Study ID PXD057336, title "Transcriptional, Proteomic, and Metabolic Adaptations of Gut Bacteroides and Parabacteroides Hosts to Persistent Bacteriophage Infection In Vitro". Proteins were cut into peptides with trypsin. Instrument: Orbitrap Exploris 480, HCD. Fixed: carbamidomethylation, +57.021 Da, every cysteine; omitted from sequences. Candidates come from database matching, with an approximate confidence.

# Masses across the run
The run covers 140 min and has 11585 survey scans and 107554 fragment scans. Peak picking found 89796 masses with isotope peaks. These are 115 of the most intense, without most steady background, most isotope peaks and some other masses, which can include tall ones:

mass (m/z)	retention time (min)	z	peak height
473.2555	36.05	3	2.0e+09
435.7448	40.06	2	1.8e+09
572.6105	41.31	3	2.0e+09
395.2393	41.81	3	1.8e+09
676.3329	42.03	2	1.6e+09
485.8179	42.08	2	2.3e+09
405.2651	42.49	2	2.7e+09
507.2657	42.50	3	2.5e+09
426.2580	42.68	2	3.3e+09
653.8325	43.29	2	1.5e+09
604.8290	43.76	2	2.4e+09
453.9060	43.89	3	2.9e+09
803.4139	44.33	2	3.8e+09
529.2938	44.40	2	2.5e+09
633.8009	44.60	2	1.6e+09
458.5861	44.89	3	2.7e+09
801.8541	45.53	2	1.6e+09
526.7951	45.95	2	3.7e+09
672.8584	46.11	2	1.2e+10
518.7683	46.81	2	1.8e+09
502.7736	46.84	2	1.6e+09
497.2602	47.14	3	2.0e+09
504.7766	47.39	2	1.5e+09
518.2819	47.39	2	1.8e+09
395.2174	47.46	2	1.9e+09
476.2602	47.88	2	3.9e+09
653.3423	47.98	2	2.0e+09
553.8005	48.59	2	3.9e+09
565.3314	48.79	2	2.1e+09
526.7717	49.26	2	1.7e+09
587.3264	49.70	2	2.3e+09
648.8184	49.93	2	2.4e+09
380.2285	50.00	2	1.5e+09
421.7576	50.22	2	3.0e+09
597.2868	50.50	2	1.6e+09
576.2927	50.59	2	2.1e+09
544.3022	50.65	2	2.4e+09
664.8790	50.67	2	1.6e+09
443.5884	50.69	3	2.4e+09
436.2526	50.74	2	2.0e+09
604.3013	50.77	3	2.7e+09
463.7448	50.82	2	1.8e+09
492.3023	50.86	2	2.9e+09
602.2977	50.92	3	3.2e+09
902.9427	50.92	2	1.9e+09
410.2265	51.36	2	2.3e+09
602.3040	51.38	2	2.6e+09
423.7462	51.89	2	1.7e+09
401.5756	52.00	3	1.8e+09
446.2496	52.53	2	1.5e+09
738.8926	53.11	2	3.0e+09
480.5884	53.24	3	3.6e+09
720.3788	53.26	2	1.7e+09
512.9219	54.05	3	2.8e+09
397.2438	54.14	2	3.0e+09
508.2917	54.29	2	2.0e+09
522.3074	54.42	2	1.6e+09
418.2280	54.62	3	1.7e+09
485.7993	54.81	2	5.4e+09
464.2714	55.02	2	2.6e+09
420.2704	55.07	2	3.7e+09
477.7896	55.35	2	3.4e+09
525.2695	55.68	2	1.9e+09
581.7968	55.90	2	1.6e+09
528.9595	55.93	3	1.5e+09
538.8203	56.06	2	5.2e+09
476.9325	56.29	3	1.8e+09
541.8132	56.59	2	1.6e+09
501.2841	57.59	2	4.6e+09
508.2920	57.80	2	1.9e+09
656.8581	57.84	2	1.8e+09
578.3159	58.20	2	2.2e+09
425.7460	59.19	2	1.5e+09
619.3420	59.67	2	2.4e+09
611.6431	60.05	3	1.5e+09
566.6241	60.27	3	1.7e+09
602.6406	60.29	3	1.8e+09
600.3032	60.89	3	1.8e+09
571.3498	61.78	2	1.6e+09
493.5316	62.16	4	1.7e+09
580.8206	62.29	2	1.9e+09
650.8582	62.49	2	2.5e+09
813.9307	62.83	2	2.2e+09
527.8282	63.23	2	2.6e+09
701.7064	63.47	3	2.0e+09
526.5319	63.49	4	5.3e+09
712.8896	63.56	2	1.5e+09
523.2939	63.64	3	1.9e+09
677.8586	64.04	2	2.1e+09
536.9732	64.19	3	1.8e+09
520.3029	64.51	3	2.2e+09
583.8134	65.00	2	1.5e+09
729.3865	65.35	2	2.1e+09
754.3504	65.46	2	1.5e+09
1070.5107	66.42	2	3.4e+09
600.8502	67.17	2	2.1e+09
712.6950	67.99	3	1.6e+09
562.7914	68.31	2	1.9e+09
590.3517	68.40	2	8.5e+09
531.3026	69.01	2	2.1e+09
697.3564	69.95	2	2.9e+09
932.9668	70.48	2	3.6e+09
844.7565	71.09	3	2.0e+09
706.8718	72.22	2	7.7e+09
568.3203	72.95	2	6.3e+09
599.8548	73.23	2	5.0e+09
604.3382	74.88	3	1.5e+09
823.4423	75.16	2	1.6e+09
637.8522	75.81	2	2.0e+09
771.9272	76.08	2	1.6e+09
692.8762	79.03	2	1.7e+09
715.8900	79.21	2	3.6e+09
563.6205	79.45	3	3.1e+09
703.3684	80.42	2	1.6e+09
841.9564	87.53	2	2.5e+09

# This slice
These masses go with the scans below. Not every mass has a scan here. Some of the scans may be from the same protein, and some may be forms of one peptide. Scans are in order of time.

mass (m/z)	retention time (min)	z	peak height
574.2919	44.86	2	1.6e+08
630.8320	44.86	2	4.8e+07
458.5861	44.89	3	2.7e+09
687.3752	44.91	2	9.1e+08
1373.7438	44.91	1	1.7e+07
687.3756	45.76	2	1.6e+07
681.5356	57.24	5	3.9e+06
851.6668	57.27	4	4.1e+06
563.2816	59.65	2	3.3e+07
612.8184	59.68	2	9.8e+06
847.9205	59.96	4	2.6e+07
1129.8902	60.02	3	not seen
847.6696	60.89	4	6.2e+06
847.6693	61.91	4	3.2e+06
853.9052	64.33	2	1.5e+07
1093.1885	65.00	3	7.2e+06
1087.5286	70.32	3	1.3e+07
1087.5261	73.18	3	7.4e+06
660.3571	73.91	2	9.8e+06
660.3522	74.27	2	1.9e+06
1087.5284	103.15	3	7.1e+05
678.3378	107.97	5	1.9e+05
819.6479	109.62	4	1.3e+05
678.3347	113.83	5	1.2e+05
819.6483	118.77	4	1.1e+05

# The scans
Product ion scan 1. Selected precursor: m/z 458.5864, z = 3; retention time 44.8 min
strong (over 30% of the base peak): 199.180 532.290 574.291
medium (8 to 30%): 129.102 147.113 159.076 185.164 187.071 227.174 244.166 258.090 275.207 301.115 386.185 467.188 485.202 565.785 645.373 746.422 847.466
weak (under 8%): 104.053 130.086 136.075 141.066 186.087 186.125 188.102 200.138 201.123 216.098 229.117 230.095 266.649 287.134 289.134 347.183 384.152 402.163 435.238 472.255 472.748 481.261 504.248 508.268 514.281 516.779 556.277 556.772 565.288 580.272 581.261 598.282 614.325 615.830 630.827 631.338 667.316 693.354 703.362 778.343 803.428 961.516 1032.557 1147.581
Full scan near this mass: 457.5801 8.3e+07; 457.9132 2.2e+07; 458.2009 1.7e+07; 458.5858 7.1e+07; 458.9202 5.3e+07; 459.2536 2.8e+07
Marked peaks:
* 147.113 = y1+ +K
* 275.207 = y2+ +K
* 435.238 = y3+ +C
* 532.290 = y4+ +P
* 266.649 = y4++
* 645.373 = y5+ +I
* 746.422 = y6+ +T
* 847.466 = y7+ +T
* 961.516 = y8+ +N
* 481.261 = y8++
* 1032.557 = y9+ +A
* 516.779 = y9++
* 1147.581 = y10+ +D
* 574.291 = y10++
* 630.827 = y11++ +I
* 227.174 = b2+ +LI
* 614.325 = b11++
* 129.102 = y1-H2O+
* 130.086 = y1-NH3+
* 514.281 = y4-H2O+
* 472.255 = y8-H2O++
* 472.748 = y8-NH3++
* 508.268 = y9-NH3++
* 565.288 = y10-H2O++
* 565.785 = y10-NH3++
* 199.180 = a2+
* 159.076 = internal-DA-CO
* 186.087 = internal-AN
* 187.071 = internal-DA
* 188.102 = internal-NT-CO
* 201.123 = internal-ID-CO
* 216.098 = internal-NT
* 229.117 = internal-ID
* 230.095 = internal-PC-CO
* 258.090 = internal-PC
* 287.134 = internal-ANT
* 289.134 = internal-CK
* 301.115 = internal-DAN
* 386.185 = internal-PCK
* 402.163 = internal-DANT
Candidate: LIDANTTIPCKK, probability 99%
Protein: Chaperone protein DnaK (dnaK, A0A6N2W131, Bacteroides intestinalis)

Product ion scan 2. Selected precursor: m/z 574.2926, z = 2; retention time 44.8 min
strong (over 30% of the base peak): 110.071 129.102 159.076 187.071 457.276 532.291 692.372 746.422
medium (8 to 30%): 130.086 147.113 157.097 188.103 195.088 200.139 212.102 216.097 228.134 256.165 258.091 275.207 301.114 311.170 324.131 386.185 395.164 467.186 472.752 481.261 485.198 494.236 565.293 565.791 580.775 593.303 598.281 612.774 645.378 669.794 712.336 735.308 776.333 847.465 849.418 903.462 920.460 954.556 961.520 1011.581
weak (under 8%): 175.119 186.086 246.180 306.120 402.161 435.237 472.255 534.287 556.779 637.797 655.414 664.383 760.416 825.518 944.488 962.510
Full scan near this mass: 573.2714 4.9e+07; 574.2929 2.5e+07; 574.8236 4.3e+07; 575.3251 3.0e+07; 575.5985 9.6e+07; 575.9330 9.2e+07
Against scan 1, this peptide measures about 226.17 Da lighter. Shared peaks include scan 1's y2+, y3+, y4+, y5+, y6+, y7+, y8+ and y8++.
Marked peaks:
* 147.113 = y1+ +K
* 275.207 = y2+ +K
* 435.237 = y3+ +C
* 532.291 = y4+ +P
* 645.378 = y5+ +I
* 746.422 = y6+ +T
* 847.465 = y7+ +T
* 961.520 = y8+ +N
* 481.261 = y8++
* 187.071 = b2+ +DA
* 301.114 = b3+ +N
* 402.161 = b4+ +T
* 129.102 = y1-H2O+
* 130.086 = y1-NH3+
* 944.488 = y8-NH3+
* 472.255 = y8-H2O++
* 472.752 = y8-NH3++
* 485.198 = b5-H2O+
* 598.281 = b6-H2O+
* 159.076 = a2+
* 565.293 = precursor-H2O++
* 386.185 = internal-PCK
Candidate: DANTTIPCKK, probability 99%
Protein: Chaperone protein DnaK (dnaK, A0A6N2W131, Bacteroides intestinalis)

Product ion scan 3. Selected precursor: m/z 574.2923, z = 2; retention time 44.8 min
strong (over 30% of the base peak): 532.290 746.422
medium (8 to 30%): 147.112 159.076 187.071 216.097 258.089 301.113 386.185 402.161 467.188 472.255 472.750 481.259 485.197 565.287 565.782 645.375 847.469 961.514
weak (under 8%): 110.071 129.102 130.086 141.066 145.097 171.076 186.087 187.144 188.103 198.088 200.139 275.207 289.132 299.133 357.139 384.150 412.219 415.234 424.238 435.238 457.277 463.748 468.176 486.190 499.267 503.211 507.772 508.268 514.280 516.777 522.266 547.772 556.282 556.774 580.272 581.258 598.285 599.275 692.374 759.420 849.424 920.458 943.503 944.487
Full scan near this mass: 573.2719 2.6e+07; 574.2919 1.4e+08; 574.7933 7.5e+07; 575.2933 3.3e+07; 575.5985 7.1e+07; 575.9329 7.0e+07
Same precursor as scan 2 and at about the same time. The peaks in common include that scan's y2+, y3+, y4+, y5+, y6+, y7+, y8+ and y8++.
Marked peaks:
* 147.112 = y1+ +K
* 275.207 = y2+ +K
* 435.238 = y3+ +C
* 532.290 = y4+ +P
* 645.375 = y5+ +I
* 746.422 = y6+ +T
* 847.469 = y7+ +T
* 424.238 = y7++
* 961.514 = y8+ +N
* 481.259 = y8++
* 516.777 = y9++ +A
* 187.071 = b2+ +DA
* 301.113 = b3+ +N
* 402.161 = b4+ +T
* 503.211 = b5+ +T
* 129.102 = y1-H2O+
* 130.086 = y1-NH3+
* 514.280 = y4-H2O+
* 415.234 = y7-H2O++
* 943.503 = y8-H2O+
* 944.487 = y8-NH3+
* 472.255 = y8-H2O++
* 472.750 = y8-NH3++
* 507.772 = y9-H2O++
* 508.268 = y9-NH3++
* 384.150 = b4-H2O+
* 485.197 = b5-H2O+
* 598.285 = b6-H2O+
* 159.076 = a2+
* 565.287 = precursor-H2O++
* 565.782 = precursor-NH3++
* 186.087 = internal-AN
* 188.103 = internal-NT-CO
* 198.088 = internal-NT-H2O
* 216.097 = internal-NT
* 258.089 = internal-PC
* 289.132 = internal-CK
* 386.185 = internal-PCK
* 499.267 = internal-IPCK
Candidate: DANTTIPCKK, probability 99%
Protein: Chaperone protein DnaK (dnaK, A0A6N2W131, Bacteroides intestinalis)

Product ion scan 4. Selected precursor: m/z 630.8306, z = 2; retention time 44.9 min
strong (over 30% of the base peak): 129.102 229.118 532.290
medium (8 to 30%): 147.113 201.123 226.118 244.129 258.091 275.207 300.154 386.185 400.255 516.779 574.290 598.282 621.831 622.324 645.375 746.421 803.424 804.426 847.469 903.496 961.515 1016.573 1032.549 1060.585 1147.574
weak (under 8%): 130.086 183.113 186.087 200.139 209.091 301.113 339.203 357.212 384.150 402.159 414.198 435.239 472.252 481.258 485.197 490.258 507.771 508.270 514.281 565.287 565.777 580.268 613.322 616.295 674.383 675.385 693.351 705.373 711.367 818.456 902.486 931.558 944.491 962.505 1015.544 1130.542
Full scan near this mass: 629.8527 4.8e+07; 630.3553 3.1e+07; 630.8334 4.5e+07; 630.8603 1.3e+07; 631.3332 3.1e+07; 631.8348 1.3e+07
Against scan 2, the neutral mass is about 113.08 Da heavier. The two peak together, so the shorter may have broken off the longer in the ion source. The peaks in common include that scan's y2+, y3+, y4+, y5+, y6+, y7+, y8+ and y8++. Shifted by that mass: scan 2's b2+ to 300.154 (b3+ here), b3+ to 414.198 (b4+ here).
Marked peaks:
* 147.113 = y1+ +K
* 275.207 = y2+ +K
* 435.239 = y3+ +C
* 532.290 = y4+ +P
* 645.375 = y5+ +I
* 746.421 = y6+ +T
* 847.469 = y7+ +T
* 961.515 = y8+ +N
* 481.258 = y8++
* 1032.549 = y9+ +A
* 516.779 = y9++
* 1147.574 = y10+ +D
* 574.290 = y10++
* 229.118 = b2+ +ID
* 300.154 = b3+ +A
* 414.198 = b4+ +N
* 616.295 = b6+ +TT
* 129.102 = y1-H2O+
* 130.086 = y1-NH3+
* 514.281 = y4-H2O+
* 944.491 = y8-NH3+
* 472.252 = y8-H2O++
* 507.771 = y9-H2O++
* 508.270 = y9-NH3++
* 1130.542 = y10-NH3+
* 565.287 = y10-H2O++
* 565.777 = y10-NH3++
* 598.282 = b6-H2O+
* 711.367 = b7-H2O+
* 201.123 = a2+
* 621.831 = precursor-H2O++
* 622.324 = precursor-NH3++
* 186.087 = internal-AN
* 258.091 = internal-PC
* 301.113 = internal-DAN
* 386.185 = internal-PCK
* 402.159 = internal-DANT
Candidate: IDANTTIPCKK, probability 99%
Protein: Chaperone protein DnaK (dnaK, A0A6N2W131, Bacteroides intestinalis)

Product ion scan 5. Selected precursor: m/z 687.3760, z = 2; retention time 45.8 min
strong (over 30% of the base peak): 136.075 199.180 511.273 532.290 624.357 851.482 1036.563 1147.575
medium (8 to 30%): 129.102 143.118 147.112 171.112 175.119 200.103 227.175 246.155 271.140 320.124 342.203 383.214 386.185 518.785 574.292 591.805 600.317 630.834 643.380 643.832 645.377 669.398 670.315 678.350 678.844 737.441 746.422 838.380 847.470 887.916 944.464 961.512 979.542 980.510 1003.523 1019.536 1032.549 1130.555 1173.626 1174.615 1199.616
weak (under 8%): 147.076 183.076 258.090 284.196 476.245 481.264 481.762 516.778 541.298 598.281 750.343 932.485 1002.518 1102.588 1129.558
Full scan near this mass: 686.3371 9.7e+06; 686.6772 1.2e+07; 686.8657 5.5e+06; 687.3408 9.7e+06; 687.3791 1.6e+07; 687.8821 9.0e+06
The same neutral mass as scan 1, at another charge. Shared peaks include that scan's y7+, y8+, y8++, y9+, y9++, y10+, y10++ and y11++.
Marked peaks:
* 147.112 = y1+ +K
* 532.290 = y4+ +PCK
* 645.377 = y5+ +I
* 746.422 = y6+ +T
* 847.470 = y7+ +T
* 961.512 = y8+ +N
* 481.264 = y8++
* 1032.549 = y9+ +A
* 516.778 = y9++
* 1147.575 = y10+ +D
* 574.292 = y10++
* 630.834 = y11++ +I
* 227.175 = b2+ +LI
* 342.203 = b3+ +D
* 129.102 = y1-H2O+
* 1129.558 = y10-H2O+
* 1130.555 = y10-NH3+
* 199.180 = a2+
* 386.185 = internal-PCK
* 481.762 = y8++ iso1
Candidate: LIDANTTIPCKK, probability 99%
Protein: Chaperone protein DnaK (dnaK, A0A6N2W131, Bacteroides intestinalis)
Likely co-fragmented peptide: SSYGQNLLQHAR/2 at m/z 687.35, with y1+ 175.119, y2+ 246.155, y3+ 383.214, y4+ 511.273, y5+ 624.357, y6+ 737.441, b7+ 750.343, y7+ 851.482, y8+ 979.542, y9+ 1036.563

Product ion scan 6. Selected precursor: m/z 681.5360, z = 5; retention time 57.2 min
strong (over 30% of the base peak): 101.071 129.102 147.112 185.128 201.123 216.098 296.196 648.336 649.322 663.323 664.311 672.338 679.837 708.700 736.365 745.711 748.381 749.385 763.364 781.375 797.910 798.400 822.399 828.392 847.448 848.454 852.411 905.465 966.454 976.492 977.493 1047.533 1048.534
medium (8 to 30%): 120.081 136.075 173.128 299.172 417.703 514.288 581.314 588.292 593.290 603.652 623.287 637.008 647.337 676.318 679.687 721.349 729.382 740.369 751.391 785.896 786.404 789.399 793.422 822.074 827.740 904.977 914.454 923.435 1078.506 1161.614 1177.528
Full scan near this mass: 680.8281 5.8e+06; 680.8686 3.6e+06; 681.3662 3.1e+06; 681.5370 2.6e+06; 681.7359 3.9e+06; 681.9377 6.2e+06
Marked peaks:
* 147.112 = y1+ +K
* 679.837 = y12++
* 729.382 = y13++ +V
* 797.910 = y14++ +H
* 904.977 = y16++ +TI
* 603.652 = y16+++
* 679.687 = y18+++ +EV
* 708.700 = y19+++ +S
* 751.391 = y20+++ +Q
* 789.399 = y21+++ +N
* 827.740 = y22+++ +D
* 593.290 = b5+
* 781.375 = b7+ +ST
* 852.411 = b8+ +A
* 923.435 = b9+ +A
* 129.102 = y1-H2O+
* 914.454 = y8-NH3+
* 763.364 = b7-H2O+
* 417.703 = b8-H2O++
* 299.172 = internal-LQG
* 101.071 = imm(Q)
* 120.081 = imm(F)
Candidate: KSETFSTAADNQSEVTIHVLQGERPM(+15.99)AAQNK, probability 90%
Protein: Chaperone protein DnaK (dnaK, A0A6N2W131, Bacteroides intestinalis)
Likely co-fragmented peptide: VTIAEVTDGTGAVK/2 at m/z 680.87, with b2+ 201.123, b5+ 514.288, y7+ 647.337, y8+ 748.381, y9+ 847.448, y10+ 976.492, y11+ 1047.533

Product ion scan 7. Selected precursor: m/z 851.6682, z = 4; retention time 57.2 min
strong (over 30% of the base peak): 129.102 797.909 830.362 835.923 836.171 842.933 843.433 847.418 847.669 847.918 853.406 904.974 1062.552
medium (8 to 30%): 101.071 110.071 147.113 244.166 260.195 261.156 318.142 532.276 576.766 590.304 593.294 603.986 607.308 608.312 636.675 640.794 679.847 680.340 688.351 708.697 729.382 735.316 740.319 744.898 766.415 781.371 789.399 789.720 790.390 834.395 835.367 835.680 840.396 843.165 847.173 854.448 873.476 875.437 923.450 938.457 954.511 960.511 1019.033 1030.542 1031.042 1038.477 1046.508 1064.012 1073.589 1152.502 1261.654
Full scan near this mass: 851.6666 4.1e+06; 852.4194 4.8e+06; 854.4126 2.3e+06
Same neutral mass as scan 6, in a different charge state and at about the same time. The peaks in common include that scan's b9+, y1+, y12++, y13++, y14++, y16++, y19+++ and y21+++.
Marked peaks:
* 147.113 = y1+ +K
* 261.156 = y2+ +N
* 679.847 = y12++
* 729.382 = y13++ +V
* 797.909 = y14++ +H
* 532.276 = y14+++
* 854.448 = y15++ +I
* 904.974 = y16++ +T
* 954.511 = y17++ +V
* 636.675 = y17+++
* 1019.033 = y18++ +E
* 1062.552 = y19++ +S
* 708.697 = y19+++
* 789.399 = y21+++ +NQ
* 593.294 = b5+
* 781.371 = b7+ +ST
* 923.450 = b9+ +AA
* 1038.477 = b10+ +D
* 1152.502 = b11+ +N
* 576.766 = b11++
* 640.794 = b12++ +Q
* 129.102 = y1-H2O+
* 1030.542 = y19-CH4SO++
* 834.395 = b8-H2O+
* 740.319 = b14-NH3++
* 847.173 = precursor-H2O++++
* 847.418 = precursor-NH3++++
* 101.071 = imm(Q)
* 110.071 = imm(H)
* 847.669 = precursor-NH3++++ iso1
* 847.918 = precursor-NH3++++ iso2
* 1031.042 = y19-CH4SO++ iso1
Candidate: KSETFSTAADNQSEVTIHVLQGERPM(+15.99)AAQNK, probability 99%
Protein: Chaperone protein DnaK (dnaK, A0A6N2W131, Bacteroides intestinalis)

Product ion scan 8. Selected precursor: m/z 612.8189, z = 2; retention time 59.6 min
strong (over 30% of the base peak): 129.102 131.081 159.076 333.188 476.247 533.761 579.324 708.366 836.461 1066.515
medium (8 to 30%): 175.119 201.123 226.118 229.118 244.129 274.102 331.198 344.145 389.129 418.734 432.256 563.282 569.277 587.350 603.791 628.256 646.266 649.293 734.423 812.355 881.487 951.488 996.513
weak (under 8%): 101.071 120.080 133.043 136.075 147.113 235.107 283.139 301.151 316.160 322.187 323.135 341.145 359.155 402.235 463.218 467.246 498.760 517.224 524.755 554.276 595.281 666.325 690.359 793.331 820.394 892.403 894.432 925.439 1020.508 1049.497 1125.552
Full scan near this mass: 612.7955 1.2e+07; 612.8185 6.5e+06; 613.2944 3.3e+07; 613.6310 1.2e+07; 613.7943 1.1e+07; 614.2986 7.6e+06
Marked peaks:
* 147.113 = y1+ +K
* 331.198 = y3+ +PS
* 402.235 = y4+ +A
* 587.350 = y6+ +GK
* 734.423 = y7+ +F
* 881.487 = y8+ +F
* 996.513 = y9+ +D
* 498.760 = y9++
* 1125.552 = y10+ +E
* 563.282 = y10++
* 229.118 = b2+ +VE
* 344.145 = b3+ +D
* 894.432 = b8+
* 129.102 = y1-H2O+
* 554.276 = y10-H2O++
* 201.123 = a2+
* 120.080 = imm(F)
Candidate: VEDFFGKAPSK, probability 99%
Protein: Chaperone protein DnaK (dnaK, A0A6N2W131, Bacteroides intestinalis)

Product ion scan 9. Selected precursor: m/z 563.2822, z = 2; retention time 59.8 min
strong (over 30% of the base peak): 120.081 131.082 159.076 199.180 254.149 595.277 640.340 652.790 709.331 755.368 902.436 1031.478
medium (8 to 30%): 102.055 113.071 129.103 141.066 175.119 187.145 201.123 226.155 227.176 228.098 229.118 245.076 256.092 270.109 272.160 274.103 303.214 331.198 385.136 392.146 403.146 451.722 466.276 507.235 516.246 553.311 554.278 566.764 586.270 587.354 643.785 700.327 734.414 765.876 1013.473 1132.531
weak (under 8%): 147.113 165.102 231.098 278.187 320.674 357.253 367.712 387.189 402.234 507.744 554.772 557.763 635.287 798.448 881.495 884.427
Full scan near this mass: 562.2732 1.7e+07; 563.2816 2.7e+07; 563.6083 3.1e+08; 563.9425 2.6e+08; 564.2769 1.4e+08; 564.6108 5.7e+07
Compared with scan 8, this peptide measures about 99.07 Da lighter. The peaks in common include that scan's y1+, y3+, y4+, y6+, y7+ and y8+. Shifted by that mass: that scan's b3+ to 245.076 (b2+ here).
Marked peaks:
* 147.113 = y1+ +K
* 331.198 = y3+ +PS
* 402.234 = y4+ +A
* 587.354 = y6+ +GK
* 734.414 = y7+ +F
* 367.712 = y7++
* 881.495 = y8+ +F
* 245.076 = b2+ +ED
* 392.146 = b3+ +F
* 129.103 = y1-H2O+
* 102.055 = a1+
* 554.278 = precursor-H2O++
* 554.772 = precursor-NH3++
* 120.081 = imm(F)
Candidate: EDFFGKAPSK, probability 75%
Protein: Chaperone protein DnaK (dnaK, A0A6N2W131, Bacteroides intestinalis), if the peptide is right

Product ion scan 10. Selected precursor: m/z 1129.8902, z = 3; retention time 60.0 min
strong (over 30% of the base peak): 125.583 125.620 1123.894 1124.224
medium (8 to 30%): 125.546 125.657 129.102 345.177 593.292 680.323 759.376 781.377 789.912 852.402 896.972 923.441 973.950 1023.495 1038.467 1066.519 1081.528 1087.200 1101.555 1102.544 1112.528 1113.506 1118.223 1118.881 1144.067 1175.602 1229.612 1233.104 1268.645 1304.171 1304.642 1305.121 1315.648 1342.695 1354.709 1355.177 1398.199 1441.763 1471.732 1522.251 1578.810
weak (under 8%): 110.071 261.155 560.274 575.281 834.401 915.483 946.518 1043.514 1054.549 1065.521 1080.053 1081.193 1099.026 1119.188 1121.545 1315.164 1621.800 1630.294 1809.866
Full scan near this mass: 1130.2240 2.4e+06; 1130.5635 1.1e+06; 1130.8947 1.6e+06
Compared with scan 6, the neutral mass is about 15.99 Da lighter. Recurring here: that scan's b5+, b7+, b8+ and b9+. Moved by the same mass, divided by the ion's charge: that scan's y14++ to 789.912, y16++ to 896.972.
Marked peaks:
* 261.155 = y2+ +NK
* 759.376 = y7+
* 915.483 = y8+ +R
* 1101.555 = y10+ +GE
* 1229.612 = y11+ +Q
* 1342.695 = y12+ +L
* 1441.763 = y13+ +V
* 1578.810 = y14+ +H
* 789.912 = y14++
* 896.972 = y16++ +TI
* 946.518 = y17++ +V
* 1054.549 = y19++ +SE
* 1175.602 = y21++ +NQ
* 1233.104 = y22++ +D
* 1268.645 = y23++ +A
* 1304.171 = y24++ +A
* 1398.199 = y26++ +ST
* 1471.732 = y27++ +F
* 1522.251 = y28++ +T
* 1630.294 = y30++ +SE
* 1087.200 = y30+++
* 345.177 = b3+ +KSE
* 593.292 = b5+ +TF
* 680.323 = b6+ +S
* 781.377 = b7+ +T
* 852.402 = b8+ +A
* 923.441 = b9+ +A
* 1038.467 = b10+ +D
* 1809.866 = b17+
* 973.950 = b18++ +H
* 1023.495 = b19++ +V
* 1080.053 = b20++ +L
* 1144.067 = b21++ +Q
* 1315.164 = b24++ +GER
* 129.102 = y1-H2O+
* 1621.800 = y30-NH3++
* 575.281 = b5-H2O+
* 834.401 = b8-H2O+
* 1355.177 = b25-NH3++
* 1123.894 = precursor-H2O+++
* 1124.224 = precursor-NH3+++
* 110.071 = imm(H)
Candidate: KSETFSTAADNQSEVTIHVLQGERPMAAQNK, probability 99%
Protein: Chaperone protein DnaK (dnaK, A0A6N2W131, Bacteroides intestinalis)

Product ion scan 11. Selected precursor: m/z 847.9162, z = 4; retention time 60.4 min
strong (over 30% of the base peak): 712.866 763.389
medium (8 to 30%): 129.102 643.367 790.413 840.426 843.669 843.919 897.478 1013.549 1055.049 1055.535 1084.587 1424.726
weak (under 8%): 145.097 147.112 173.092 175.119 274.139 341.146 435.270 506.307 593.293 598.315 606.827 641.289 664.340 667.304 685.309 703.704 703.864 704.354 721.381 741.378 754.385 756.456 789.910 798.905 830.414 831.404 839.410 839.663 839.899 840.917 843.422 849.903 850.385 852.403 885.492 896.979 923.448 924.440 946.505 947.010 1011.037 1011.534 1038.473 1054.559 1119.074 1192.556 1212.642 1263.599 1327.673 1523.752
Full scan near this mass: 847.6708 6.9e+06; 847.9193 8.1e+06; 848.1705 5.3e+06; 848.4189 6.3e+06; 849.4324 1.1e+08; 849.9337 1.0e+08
Marked peaks:
* 147.112 = y1+ +K
* 721.381 = y13++
* 789.910 = y14++ +H
* 896.979 = y16++ +TI
* 598.315 = y16+++
* 946.505 = y17++ +V
* 1011.037 = y18++ +E
* 1054.559 = y19++ +S
* 1119.074 = y20++ +Q(+0.98)
* 173.092 = b3++ +KSE
* 593.293 = b5+ +TF
* 852.403 = b8+ +STA
* 923.448 = b9+ +A
* 1038.473 = b10+ +D
* 641.289 = b12++ +NQ(+0.98)
* 129.102 = y1-H2O+
* 1424.726 = y13-NH3+
* 712.866 = y13-NH3++
* 843.422 = precursor-H2O++++
* 843.669 = precursor-NH3++++
* 790.413 = y14++ iso1
* 843.919 = precursor-NH3++++ iso1
* 897.478 = y16++ iso1
* 947.010 = y17++ iso1
* 1011.534 = y18++ iso1
Candidate: KSETFSTAADNQ(+0.98)SEVTIHVLQGERPMAAQNK, probability 45% or KSETFSTAADN(+0.98)QSEVTIHVLQGERPMAAQNK, probability 35% or KSETFSTAADNQSEVTIHVLQGERPMAAQNK at M+1, probability 10%
Protein: Chaperone protein DnaK (dnaK, A0A6N2W131, Bacteroides intestinalis)

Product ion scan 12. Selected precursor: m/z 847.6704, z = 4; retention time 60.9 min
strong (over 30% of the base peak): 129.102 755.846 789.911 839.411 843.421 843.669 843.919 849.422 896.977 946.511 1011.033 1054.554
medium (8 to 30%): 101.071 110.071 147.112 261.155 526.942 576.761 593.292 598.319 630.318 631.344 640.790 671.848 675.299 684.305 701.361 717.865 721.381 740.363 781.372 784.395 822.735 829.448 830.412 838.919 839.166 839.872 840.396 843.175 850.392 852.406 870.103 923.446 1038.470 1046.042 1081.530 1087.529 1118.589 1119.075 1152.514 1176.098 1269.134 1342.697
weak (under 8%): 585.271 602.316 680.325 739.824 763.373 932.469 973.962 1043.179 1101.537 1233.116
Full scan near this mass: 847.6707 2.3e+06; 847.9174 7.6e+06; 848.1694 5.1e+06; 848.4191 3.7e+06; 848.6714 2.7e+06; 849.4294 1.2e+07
Same neutral mass as scan 10, in a different charge state. The peaks in common include that scan's y2+, y10+, y12+, y14++, y16++, y17++, y19++ and y22++.
Marked peaks:
* 147.112 = y1+ +K
* 261.155 = y2+ +N
* 1101.537 = y10+
* 1342.697 = y12+ +LQ
* 671.848 = y12++
* 721.381 = y13++ +V
* 789.911 = y14++ +H
* 526.942 = y14+++
* 896.977 = y16++ +TI
* 598.319 = y16+++
* 946.511 = y17++ +V
* 631.344 = y17+++
* 1011.033 = y18++ +E
* 1054.554 = y19++ +S
* 1233.116 = y22++ +DNQ
* 932.469 = y26+++
* 593.292 = b5+
* 680.325 = b6+ +S
* 781.372 = b7+ +T
* 852.406 = b8+ +A
* 923.446 = b9+ +A
* 1038.470 = b10+ +D
* 1152.514 = b11+ +N
* 576.761 = b11++
* 640.790 = b12++ +Q
* 684.305 = b13++ +S
* 973.962 = b18++
* 1043.179 = b29+++
* 129.102 = y1-H2O+
* 1046.042 = y19-NH3++
* 675.299 = b13-H2O++
* 739.824 = b14-H2O++
* 101.071 = imm(Q)
* 110.071 = imm(H)
Candidate: KSETFSTAADNQSEVTIHVLQGERPMAAQNK, probability 99%
Protein: Chaperone protein DnaK (dnaK, A0A6N2W131, Bacteroides intestinalis)

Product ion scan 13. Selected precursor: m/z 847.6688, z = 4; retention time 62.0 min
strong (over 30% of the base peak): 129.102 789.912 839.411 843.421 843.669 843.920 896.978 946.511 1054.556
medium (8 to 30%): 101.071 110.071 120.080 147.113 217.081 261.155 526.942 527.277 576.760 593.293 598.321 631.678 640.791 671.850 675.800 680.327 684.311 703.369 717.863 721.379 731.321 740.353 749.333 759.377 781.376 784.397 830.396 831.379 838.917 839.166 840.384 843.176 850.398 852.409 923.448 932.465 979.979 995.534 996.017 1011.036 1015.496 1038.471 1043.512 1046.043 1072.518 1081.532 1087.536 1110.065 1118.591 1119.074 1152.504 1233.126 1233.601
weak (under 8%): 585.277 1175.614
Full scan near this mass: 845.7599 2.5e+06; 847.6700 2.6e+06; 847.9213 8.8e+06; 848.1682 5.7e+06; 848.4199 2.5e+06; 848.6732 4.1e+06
The same neutral mass as scan 10, at another charge, but 2 min later. The peaks in common include scan 10's y2+, y7+, y14++, y16++, y17++, y19++, y21++ and y22++.
Marked peaks:
* 147.113 = y1+ +K
* 261.155 = y2+ +N
* 759.377 = y7+
* 671.850 = y12++
* 721.379 = y13++ +V
* 789.912 = y14++ +H
* 526.942 = y14+++
* 896.978 = y16++ +TI
* 598.321 = y16+++
* 946.511 = y17++ +V
* 1011.036 = y18++ +E
* 1054.556 = y19++ +S
* 703.369 = y19+++
* 1118.591 = y20++ +Q
* 1175.614 = y21++ +N
* 1233.126 = y22++ +D
* 932.465 = y26+++
* 593.293 = b5+
* 680.327 = b6+ +S
* 781.376 = b7+ +T
* 852.409 = b8+ +A
* 923.448 = b9+ +A
* 1038.471 = b10+ +D
* 1152.504 = b11+ +N
* 576.760 = b11++
* 640.791 = b12++ +Q
* 684.311 = b13++ +S
* 129.102 = y1-H2O+
* 1046.043 = y19-NH3++
* 1110.065 = y20-NH3++
* 675.800 = b13-NH3++
* 840.384 = b16-NH3++
* 843.176 = precursor-H2O++++
* 843.421 = precursor-NH3++++
* 217.081 = internal-SE
* 101.071 = imm(Q)
* 110.071 = imm(H)
* 120.080 = imm(F)
* 527.277 = y14+++ iso1
* 843.669 = precursor-NH3++++ iso1
* 843.920 = precursor-NH3++++ iso2
Candidate: KSETFSTAADNQSEVTIHVLQGERPMAAQNK, probability 99%
Protein: Chaperone protein DnaK (dnaK, A0A6N2W131, Bacteroides intestinalis)

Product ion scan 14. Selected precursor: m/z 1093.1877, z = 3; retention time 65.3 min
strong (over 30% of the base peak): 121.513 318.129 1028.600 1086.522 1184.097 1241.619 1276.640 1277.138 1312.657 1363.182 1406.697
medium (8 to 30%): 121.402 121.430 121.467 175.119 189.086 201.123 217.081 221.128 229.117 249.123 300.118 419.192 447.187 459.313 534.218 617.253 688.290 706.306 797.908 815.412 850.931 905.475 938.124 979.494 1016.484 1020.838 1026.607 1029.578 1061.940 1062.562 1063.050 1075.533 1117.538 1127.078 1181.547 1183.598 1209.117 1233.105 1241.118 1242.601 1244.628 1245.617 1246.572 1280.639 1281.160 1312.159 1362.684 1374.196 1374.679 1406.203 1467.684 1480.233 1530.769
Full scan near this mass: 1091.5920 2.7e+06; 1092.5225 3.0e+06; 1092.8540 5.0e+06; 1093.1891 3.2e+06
Marked peaks:
* 1117.538 = y10+
* 1245.617 = y11+ +Q
* 797.908 = y14++ +HVL
* 1062.562 = y19++
* 1127.078 = y20++ +Q(+0.98)
* 1184.097 = y21++ +N
* 1241.619 = y22++ +D
* 1277.138 = y23++ +A
* 1312.657 = y24++ +A
* 1363.182 = y25++ +T
* 1406.697 = y26++ +S
* 1480.233 = y27++ +F
* 1530.769 = y28++ +T
* 1020.838 = y28+++
* 217.081 = b2+ +SE
* 318.129 = b3+ +T
* 1016.484 = b19++
* 1233.105 = y22-NH3++
* 300.118 = b3-H2O+
* 447.187 = b4-H2O+
* 534.218 = b5-H2O+
* 706.306 = b7-H2O+
* 1242.601 = b23-H2O++
* 189.086 = a2+
Candidate: SETFSTAADNQ(+0.98)SEVTIHVLQGERPM(+15.99)AAQNK at M+1, probability 55% or SETFSTAADN(+0.98)QSEVTIHVLQGERPM(+15.99)AAQNK at M+1, probability 25% or SETFSTAADNQSEVTIHVLQ(+0.98)GERPM(+15.99)AAQNK at M+1, probability 5%
Protein: Chaperone protein DnaK (dnaK, A0A6N2W131, Bacteroides intestinalis)

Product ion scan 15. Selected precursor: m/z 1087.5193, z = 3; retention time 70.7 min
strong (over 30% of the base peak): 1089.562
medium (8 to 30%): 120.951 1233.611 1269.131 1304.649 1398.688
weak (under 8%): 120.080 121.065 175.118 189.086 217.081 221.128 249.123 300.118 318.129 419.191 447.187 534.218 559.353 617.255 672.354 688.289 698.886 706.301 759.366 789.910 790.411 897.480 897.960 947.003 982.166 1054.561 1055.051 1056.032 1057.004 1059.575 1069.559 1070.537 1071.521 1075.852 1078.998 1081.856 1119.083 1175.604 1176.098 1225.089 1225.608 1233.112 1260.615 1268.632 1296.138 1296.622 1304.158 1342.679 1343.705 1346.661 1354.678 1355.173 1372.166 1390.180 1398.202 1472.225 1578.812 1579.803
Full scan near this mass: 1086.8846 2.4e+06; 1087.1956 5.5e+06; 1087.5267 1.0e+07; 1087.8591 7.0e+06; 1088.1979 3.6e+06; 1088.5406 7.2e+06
Marked peaks:
* 1579.803 = y14+
* 790.411 = y14++
* 897.480 = y16++ +TI
* 947.003 = y17++ +V
* 1055.051 = y19++ +SE
* 1119.083 = y20++ +Q
* 1176.098 = y21++ +N
* 1233.611 = y22++ +D
* 1269.131 = y23++ +A
* 1304.649 = y24++ +A
* 1355.173 = y25++ +T
* 1398.688 = y26++ +S
* 1472.225 = y27++ +F
* 217.081 = b2+ +SE
* 318.129 = b3+ +T
* 1225.089 = y22-NH3++
* 1260.615 = y23-NH3++
* 1296.138 = y24-NH3++
* 1346.661 = y25-NH3++
* 1390.180 = y26-NH3++
* 300.118 = b3-H2O+
* 447.187 = b4-H2O+
* 534.218 = b5-H2O+
* 706.301 = b7-H2O+
* 1071.521 = b20-NH3++
* 189.086 = a2+
* 1081.856 = precursor-NH3+++
* 120.080 = imm(F)
Candidate: SETFSTAADNQSEVTIHVLQGERPMAAQN(+0.98)K, probability 65% or SETFSTAADNQSEVTIHVLQGERPMAAQ(+0.98)NK, probability 10% or SETFSTAADNQSEVTIHVLQ(+0.98)GERPMAAQNK, probability 10%
The site of the modification is ambiguous.
Protein: Chaperone protein DnaK (dnaK, A0A6N2W131, Bacteroides intestinalis)

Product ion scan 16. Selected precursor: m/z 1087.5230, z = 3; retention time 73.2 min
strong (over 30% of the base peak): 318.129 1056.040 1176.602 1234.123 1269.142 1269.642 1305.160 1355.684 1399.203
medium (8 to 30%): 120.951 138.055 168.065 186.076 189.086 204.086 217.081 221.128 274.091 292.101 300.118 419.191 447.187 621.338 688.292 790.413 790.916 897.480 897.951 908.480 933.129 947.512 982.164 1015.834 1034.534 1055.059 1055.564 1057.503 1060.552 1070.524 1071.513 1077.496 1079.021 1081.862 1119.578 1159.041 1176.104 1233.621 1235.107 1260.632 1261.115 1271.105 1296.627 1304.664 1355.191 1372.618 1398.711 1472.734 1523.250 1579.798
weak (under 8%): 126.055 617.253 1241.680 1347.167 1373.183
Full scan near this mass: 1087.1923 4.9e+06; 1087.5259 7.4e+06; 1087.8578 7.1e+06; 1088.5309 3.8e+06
Marked peaks:
* 1579.798 = y14+
* 790.413 = y14++
* 897.480 = y16++ +TI
* 1055.059 = y19++ +SEV
* 1176.104 = y21++ +NQ
* 1233.621 = y22++ +D
* 1269.142 = y23++ +A
* 1304.664 = y24++ +A
* 1355.191 = y25++ +T
* 1398.711 = y26++ +S
* 217.081 = b2+ +SE
* 318.129 = b3+ +T
* 1260.632 = y23-NH3++
* 300.118 = b3-H2O+
* 447.187 = b4-H2O+
* 1071.513 = b20-NH3++
* 189.086 = a2+
* 1081.862 = precursor-NH3+++
* 790.916 = y14++ iso1
* 1055.564 = y19++ iso1
* 1176.602 = y21++ iso1
* 1234.123 = y22++ iso1
* 1269.642 = y23++ iso1
* 1305.160 = y24++ iso1
* 1355.684 = y25++ iso1
Candidate: SETFSTAADNQSEVTIHVLQGERPMAAQN(+0.98)K, probability 65% or SETFSTAADNQSEVTIHVLQ(+0.98)GERPMAAQNK, probability 10% or SETFSTAADNQSEVTIHVLQGERPMAAQ(+0.98)NK, probability 10%
The site of the modification is ambiguous.
Protein: Chaperone protein DnaK (dnaK, A0A6N2W131, Bacteroides intestinalis)

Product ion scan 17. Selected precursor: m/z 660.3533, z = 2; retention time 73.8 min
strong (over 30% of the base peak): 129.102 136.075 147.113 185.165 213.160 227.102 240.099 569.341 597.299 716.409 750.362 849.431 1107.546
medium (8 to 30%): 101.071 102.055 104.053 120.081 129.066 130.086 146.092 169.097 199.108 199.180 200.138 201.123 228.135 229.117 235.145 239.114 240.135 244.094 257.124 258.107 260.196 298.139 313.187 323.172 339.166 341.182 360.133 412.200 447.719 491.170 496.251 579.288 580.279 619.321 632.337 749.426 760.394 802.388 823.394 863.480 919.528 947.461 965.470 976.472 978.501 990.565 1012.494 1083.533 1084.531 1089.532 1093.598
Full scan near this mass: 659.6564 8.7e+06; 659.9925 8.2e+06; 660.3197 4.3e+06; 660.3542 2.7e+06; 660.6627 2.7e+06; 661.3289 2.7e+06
Marked peaks:
* 147.113 = y1+ +K
* 313.187 = y3+ +PS(-18.01)
* 569.341 = y6+ +GKA
* 716.409 = y7+ +F
* 863.480 = y8+ +F
* 978.501 = y9+ +D
* 1107.546 = y10+ +E
* 213.160 = b2+ +LV
* 129.102 = y1-H2O+
* 130.086 = y1-NH3+
* 199.108 = y2-NH3+
* 1089.532 = y10-H2O+
* 185.165 = a2+
* 102.055 = imm(E)
* 120.081 = imm(F)
Candidate: LVEDFFGKAPS(-18.01)K, probability 85%
Protein: Chaperone protein DnaK (dnaK, A0A6N2W131, Bacteroides intestinalis)

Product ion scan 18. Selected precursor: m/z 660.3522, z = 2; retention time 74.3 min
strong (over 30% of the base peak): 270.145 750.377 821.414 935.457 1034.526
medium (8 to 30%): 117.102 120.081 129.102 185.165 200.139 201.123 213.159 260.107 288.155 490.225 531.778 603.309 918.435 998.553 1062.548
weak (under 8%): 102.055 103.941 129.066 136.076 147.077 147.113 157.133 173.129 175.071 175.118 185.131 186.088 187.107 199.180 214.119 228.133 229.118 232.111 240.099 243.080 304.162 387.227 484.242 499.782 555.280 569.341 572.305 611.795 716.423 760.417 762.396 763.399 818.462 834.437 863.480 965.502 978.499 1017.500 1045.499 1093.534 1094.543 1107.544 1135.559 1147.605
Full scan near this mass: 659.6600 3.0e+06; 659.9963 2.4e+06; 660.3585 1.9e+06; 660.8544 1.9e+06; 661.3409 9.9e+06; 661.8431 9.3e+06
Same neutral mass and time as scan 17, whose b2+, y6+, y7+, y8+, y9+ and y10+ are here too. So this is probably the same peptide, although on its own this scan gives no match.
Marked peaks: no ion series assigned
Candidate: unidentified

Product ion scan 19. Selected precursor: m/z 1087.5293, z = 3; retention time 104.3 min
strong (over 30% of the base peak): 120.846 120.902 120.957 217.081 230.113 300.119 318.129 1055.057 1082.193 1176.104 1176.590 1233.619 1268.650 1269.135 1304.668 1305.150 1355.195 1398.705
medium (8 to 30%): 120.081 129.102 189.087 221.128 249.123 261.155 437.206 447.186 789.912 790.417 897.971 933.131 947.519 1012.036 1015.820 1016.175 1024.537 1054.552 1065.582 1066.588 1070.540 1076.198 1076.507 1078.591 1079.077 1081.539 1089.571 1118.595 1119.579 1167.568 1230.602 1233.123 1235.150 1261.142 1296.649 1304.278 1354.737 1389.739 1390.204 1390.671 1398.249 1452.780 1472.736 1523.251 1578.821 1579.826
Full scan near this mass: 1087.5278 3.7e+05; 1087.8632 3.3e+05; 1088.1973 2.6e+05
Marked peaks:
* 1230.602 = y11+
* 1579.826 = y14+ +HVL
* 790.417 = y14++
* 1055.057 = y19++
* 1176.104 = y21++ +NQ
* 1233.619 = y22++ +D
* 1269.135 = y23++ +A
* 1304.668 = y24++ +A
* 1355.195 = y25++ +T
* 1398.705 = y26++ +S
* 217.081 = b2+ +SE
* 318.129 = b3+ +T
* 1167.568 = y21-NH3++
* 1390.204 = y26-NH3++
* 300.119 = b3-H2O+
* 447.186 = b4-H2O+
* 189.087 = a2+
* 1081.539 = precursor-H2O+++
* 437.206 = internal-TFST
* 120.081 = imm(F)
Candidate: SETFSTAADNQSEVTIHVLQGERPMAAQN(+0.98)K, probability 40% or SETFSTAADNQSEVTIHVLQGERPMAAQ(+0.98)NK, probability 25% or SETFSTAADNQSEVTIHVLQ(+0.98)GERPMAAQNK, probability 20% or SETFSTAADN(+0.98)QSEVTIHVLQGERPMAAQNK, probability 5%
The site of the modification is ambiguous.
Protein: Chaperone protein DnaK (dnaK, A0A6N2W131, Bacteroides intestinalis)

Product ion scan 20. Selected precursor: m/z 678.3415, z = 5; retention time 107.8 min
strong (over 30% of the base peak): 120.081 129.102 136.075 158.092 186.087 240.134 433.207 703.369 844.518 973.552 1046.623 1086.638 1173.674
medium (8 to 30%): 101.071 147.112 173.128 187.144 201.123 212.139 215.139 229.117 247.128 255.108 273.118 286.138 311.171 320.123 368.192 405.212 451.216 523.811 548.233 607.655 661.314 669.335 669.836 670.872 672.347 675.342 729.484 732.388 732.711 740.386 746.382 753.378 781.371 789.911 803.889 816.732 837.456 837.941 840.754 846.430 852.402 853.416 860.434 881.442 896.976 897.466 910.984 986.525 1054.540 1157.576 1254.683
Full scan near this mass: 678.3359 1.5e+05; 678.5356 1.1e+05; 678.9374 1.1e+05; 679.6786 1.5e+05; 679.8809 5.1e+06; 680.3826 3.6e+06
The same neutral mass as scan 12, at another charge, but 47 min later. Recurring here: scan 12's b7+, b8+, y1+, y14++, y16++ and y19++.
Marked peaks:
* 147.112 = y1+ +K
* 789.911 = y14++
* 896.976 = y16++ +TI
* 1054.540 = y19++ +SEV
* 703.369 = y19+++
* 781.371 = b7+
* 852.402 = b8+ +A
* 129.102 = y1-H2O+
* 837.941 = y15-NH3++
* 753.378 = a7+
* 101.071 = imm(Q)
* 120.081 = imm(F)
Candidate: KSETFSTAADNQSEVTIHVLQGERPMAAQNK, probability 60%
Protein: Chaperone protein DnaK (dnaK, A0A6N2W131, Bacteroides intestinalis), if the peptide is right

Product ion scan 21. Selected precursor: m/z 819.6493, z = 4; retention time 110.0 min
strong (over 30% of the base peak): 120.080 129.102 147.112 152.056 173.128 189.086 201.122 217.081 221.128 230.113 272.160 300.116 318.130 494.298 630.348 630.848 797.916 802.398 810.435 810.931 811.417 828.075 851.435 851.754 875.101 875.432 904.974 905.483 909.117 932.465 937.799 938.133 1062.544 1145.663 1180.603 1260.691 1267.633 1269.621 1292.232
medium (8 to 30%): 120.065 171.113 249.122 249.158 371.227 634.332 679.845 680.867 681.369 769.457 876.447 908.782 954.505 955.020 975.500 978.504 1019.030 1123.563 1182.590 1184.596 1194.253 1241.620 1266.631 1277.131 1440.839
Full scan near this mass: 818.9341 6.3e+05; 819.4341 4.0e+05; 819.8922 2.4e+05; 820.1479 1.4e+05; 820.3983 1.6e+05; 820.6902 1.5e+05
Marked peaks:
* 147.112 = y1+ +K
* 679.845 = y12++
* 797.916 = y14++ +HV
* 904.974 = y16++ +TI
* 954.505 = y17++ +V
* 1019.030 = y18++ +E
* 1062.544 = y19++ +S
* 875.101 = y24+++
* 908.782 = y25+++ +T
* 937.799 = y26+++ +S
* 217.081 = b2+ +SE
* 318.130 = b3+ +T
* 129.102 = y1-H2O+
* 1267.633 = y23-H2O++
* 300.116 = b3-H2O+
* 189.086 = a2+
* 120.080 = imm(F)
* 875.432 = y24+++ iso1
* 905.483 = y16++ iso1
* 909.117 = y25+++ iso1
* 938.133 = y26+++ iso1
Candidate: SETFSTAADNQSEVTIHVLQGERPM(+15.99)AAQNK, probability 35%
Protein: Chaperone protein DnaK (dnaK, A0A6N2W131, Bacteroides intestinalis), if the peptide is right

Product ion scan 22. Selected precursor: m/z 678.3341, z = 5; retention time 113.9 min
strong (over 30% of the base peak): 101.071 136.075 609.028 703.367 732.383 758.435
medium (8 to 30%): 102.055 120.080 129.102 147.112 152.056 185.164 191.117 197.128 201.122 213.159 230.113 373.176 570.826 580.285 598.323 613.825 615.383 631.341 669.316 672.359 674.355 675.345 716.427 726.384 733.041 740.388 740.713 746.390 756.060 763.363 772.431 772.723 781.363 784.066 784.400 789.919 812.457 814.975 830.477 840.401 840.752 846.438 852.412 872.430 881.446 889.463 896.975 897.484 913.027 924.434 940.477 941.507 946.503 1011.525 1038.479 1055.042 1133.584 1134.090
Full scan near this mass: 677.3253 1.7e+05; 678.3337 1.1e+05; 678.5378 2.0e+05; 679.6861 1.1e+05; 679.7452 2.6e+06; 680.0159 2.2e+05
The same neutral mass as scan 13, at another charge, but 52 min later. Shared peaks include that scan's b8+, b10+, y1+, y14++, y16++, y16+++, y17++ and y19+++.
Marked peaks:
* 147.112 = y1+ +K
* 789.919 = y14++
* 846.438 = y15++ +I
* 896.975 = y16++ +T
* 598.323 = y16+++
* 946.503 = y17++ +V
* 631.341 = y17+++
* 674.355 = y18+++ +E
* 703.367 = y19+++ +S
* 784.066 = y21+++ +NQ
* 781.363 = b7+
* 852.412 = b8+ +A
* 1038.479 = b10+ +AD
* 129.102 = y1-H2O+
* 763.363 = b7-H2O+
* 101.071 = imm(Q)
* 102.055 = imm(E)
* 120.080 = imm(F)
* 784.400 = y21+++ iso1
* 897.484 = y16++ iso1
Candidate: KSETFSTAADNQSEVTIHVLQGERPMAAQNK, probability 90%
Protein: Chaperone protein DnaK (dnaK, A0A6N2W131, Bacteroides intestinalis)

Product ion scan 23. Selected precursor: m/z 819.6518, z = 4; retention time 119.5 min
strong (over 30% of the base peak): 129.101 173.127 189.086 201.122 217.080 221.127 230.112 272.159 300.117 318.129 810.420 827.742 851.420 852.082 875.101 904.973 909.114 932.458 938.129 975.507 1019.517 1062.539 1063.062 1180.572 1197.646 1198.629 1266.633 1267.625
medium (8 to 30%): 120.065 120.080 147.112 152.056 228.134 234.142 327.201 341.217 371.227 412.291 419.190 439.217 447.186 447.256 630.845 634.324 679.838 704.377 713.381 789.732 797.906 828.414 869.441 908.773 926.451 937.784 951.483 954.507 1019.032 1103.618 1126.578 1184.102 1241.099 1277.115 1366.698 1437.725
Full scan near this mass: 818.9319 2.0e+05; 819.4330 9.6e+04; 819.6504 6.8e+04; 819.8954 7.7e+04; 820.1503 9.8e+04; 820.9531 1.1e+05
Marked peaks:
* 147.112 = y1+ +K
* 679.838 = y12++
* 797.906 = y14++ +HV
* 904.973 = y16++ +TI
* 954.507 = y17++ +V
* 1019.032 = y18++ +E
* 1062.539 = y19++ +S
* 1126.578 = y20++ +Q
* 1241.099 = y22++ +DN
* 827.742 = y22+++
* 851.420 = y23+++ +A
* 875.101 = y24+++ +A
* 908.773 = y25+++ +T
* 937.784 = y26+++ +S
* 217.080 = b2+ +SE
* 318.129 = b3+ +T
* 129.101 = y1-H2O+
* 1267.625 = y23-H2O++
* 300.117 = b3-H2O+
* 447.186 = b4-H2O+
* 189.086 = a2+
* 341.217 = internal-VLQ
* 120.080 = imm(F)
* 909.114 = y25+++ iso1
Candidate: SETFSTAADNQSEVTIHVLQGERPM(+15.99)AAQNK, probability 35%
Protein: Chaperone protein DnaK (dnaK, A0A6N2W131, Bacteroides intestinalis), if the peptide is right

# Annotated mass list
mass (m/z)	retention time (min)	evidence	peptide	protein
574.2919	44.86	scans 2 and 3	DANTTIPCKK	dnaK
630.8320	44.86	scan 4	IDANTTIPCKK	dnaK
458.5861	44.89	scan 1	LIDANTTIPCKK	dnaK
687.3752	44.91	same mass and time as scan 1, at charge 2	LIDANTTIPCKK	dnaK
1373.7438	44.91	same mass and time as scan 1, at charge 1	LIDANTTIPCKK	dnaK
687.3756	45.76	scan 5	LIDANTTIPCKK	dnaK
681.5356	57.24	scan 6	KSETFSTAADNQSEVTIHVLQGERPM(+15.99)AAQNK	dnaK
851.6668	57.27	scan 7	KSETFSTAADNQSEVTIHVLQGERPM(+15.99)AAQNK	dnaK
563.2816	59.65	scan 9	EDFFGKAPSK (uncertain)	dnaK, if the peptide is right
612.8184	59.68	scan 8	VEDFFGKAPSK	dnaK
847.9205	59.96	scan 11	KSETFSTAADNQ(+0.98)SEVTIHVLQGERPMAAQNK (modification uncertain)	dnaK
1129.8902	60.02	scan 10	KSETFSTAADNQSEVTIHVLQGERPMAAQNK	dnaK
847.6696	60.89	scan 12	KSETFSTAADNQSEVTIHVLQGERPMAAQNK	dnaK
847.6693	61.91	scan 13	KSETFSTAADNQSEVTIHVLQGERPMAAQNK	dnaK
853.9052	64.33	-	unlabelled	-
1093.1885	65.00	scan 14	SETFSTAADNQ(+0.98)SEVTIHVLQGERPM(+15.99)AAQNK at M+1 (uncertain)	dnaK
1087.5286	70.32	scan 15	SETFSTAADNQSEVTIHVLQGERPMAAQN(+0.98)K (site uncertain)	dnaK
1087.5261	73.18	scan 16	SETFSTAADNQSEVTIHVLQGERPMAAQN(+0.98)K (site uncertain)	dnaK
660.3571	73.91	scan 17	LVEDFFGKAPS(-18.01)K	dnaK
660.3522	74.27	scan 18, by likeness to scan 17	LVEDFFGKAPS(-18.01)K	dnaK
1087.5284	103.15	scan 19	SETFSTAADNQSEVTIHVLQGERPMAAQN(+0.98)K (site uncertain)	dnaK
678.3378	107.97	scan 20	KSETFSTAADNQSEVTIHVLQGERPMAAQNK (uncertain)	dnaK, if the peptide is right
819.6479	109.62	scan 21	SETFSTAADNQSEVTIHVLQGERPM(+15.99)AAQNK (only a guess)	dnaK, if the peptide is right
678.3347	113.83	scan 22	KSETFSTAADNQSEVTIHVLQGERPMAAQNK	dnaK
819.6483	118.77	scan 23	SETFSTAADNQSEVTIHVLQGERPM(+15.99)AAQNK (only a guess)	dnaK, if the peptide is right

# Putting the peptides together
- Scans 1, 2, 3, 4, 5, 6, 7, 8, 10, 11, 12, 13, 14, 15, 16, 17, 19 and 22: 7 peptides of Chaperone protein DnaK (dnaK, A0A6N2W131, Bacteroides intestinalis). These scans cover residues 346-357 and 405-446 of its 639 residues. Scans 9, 20, 21 and 23 may belong here too.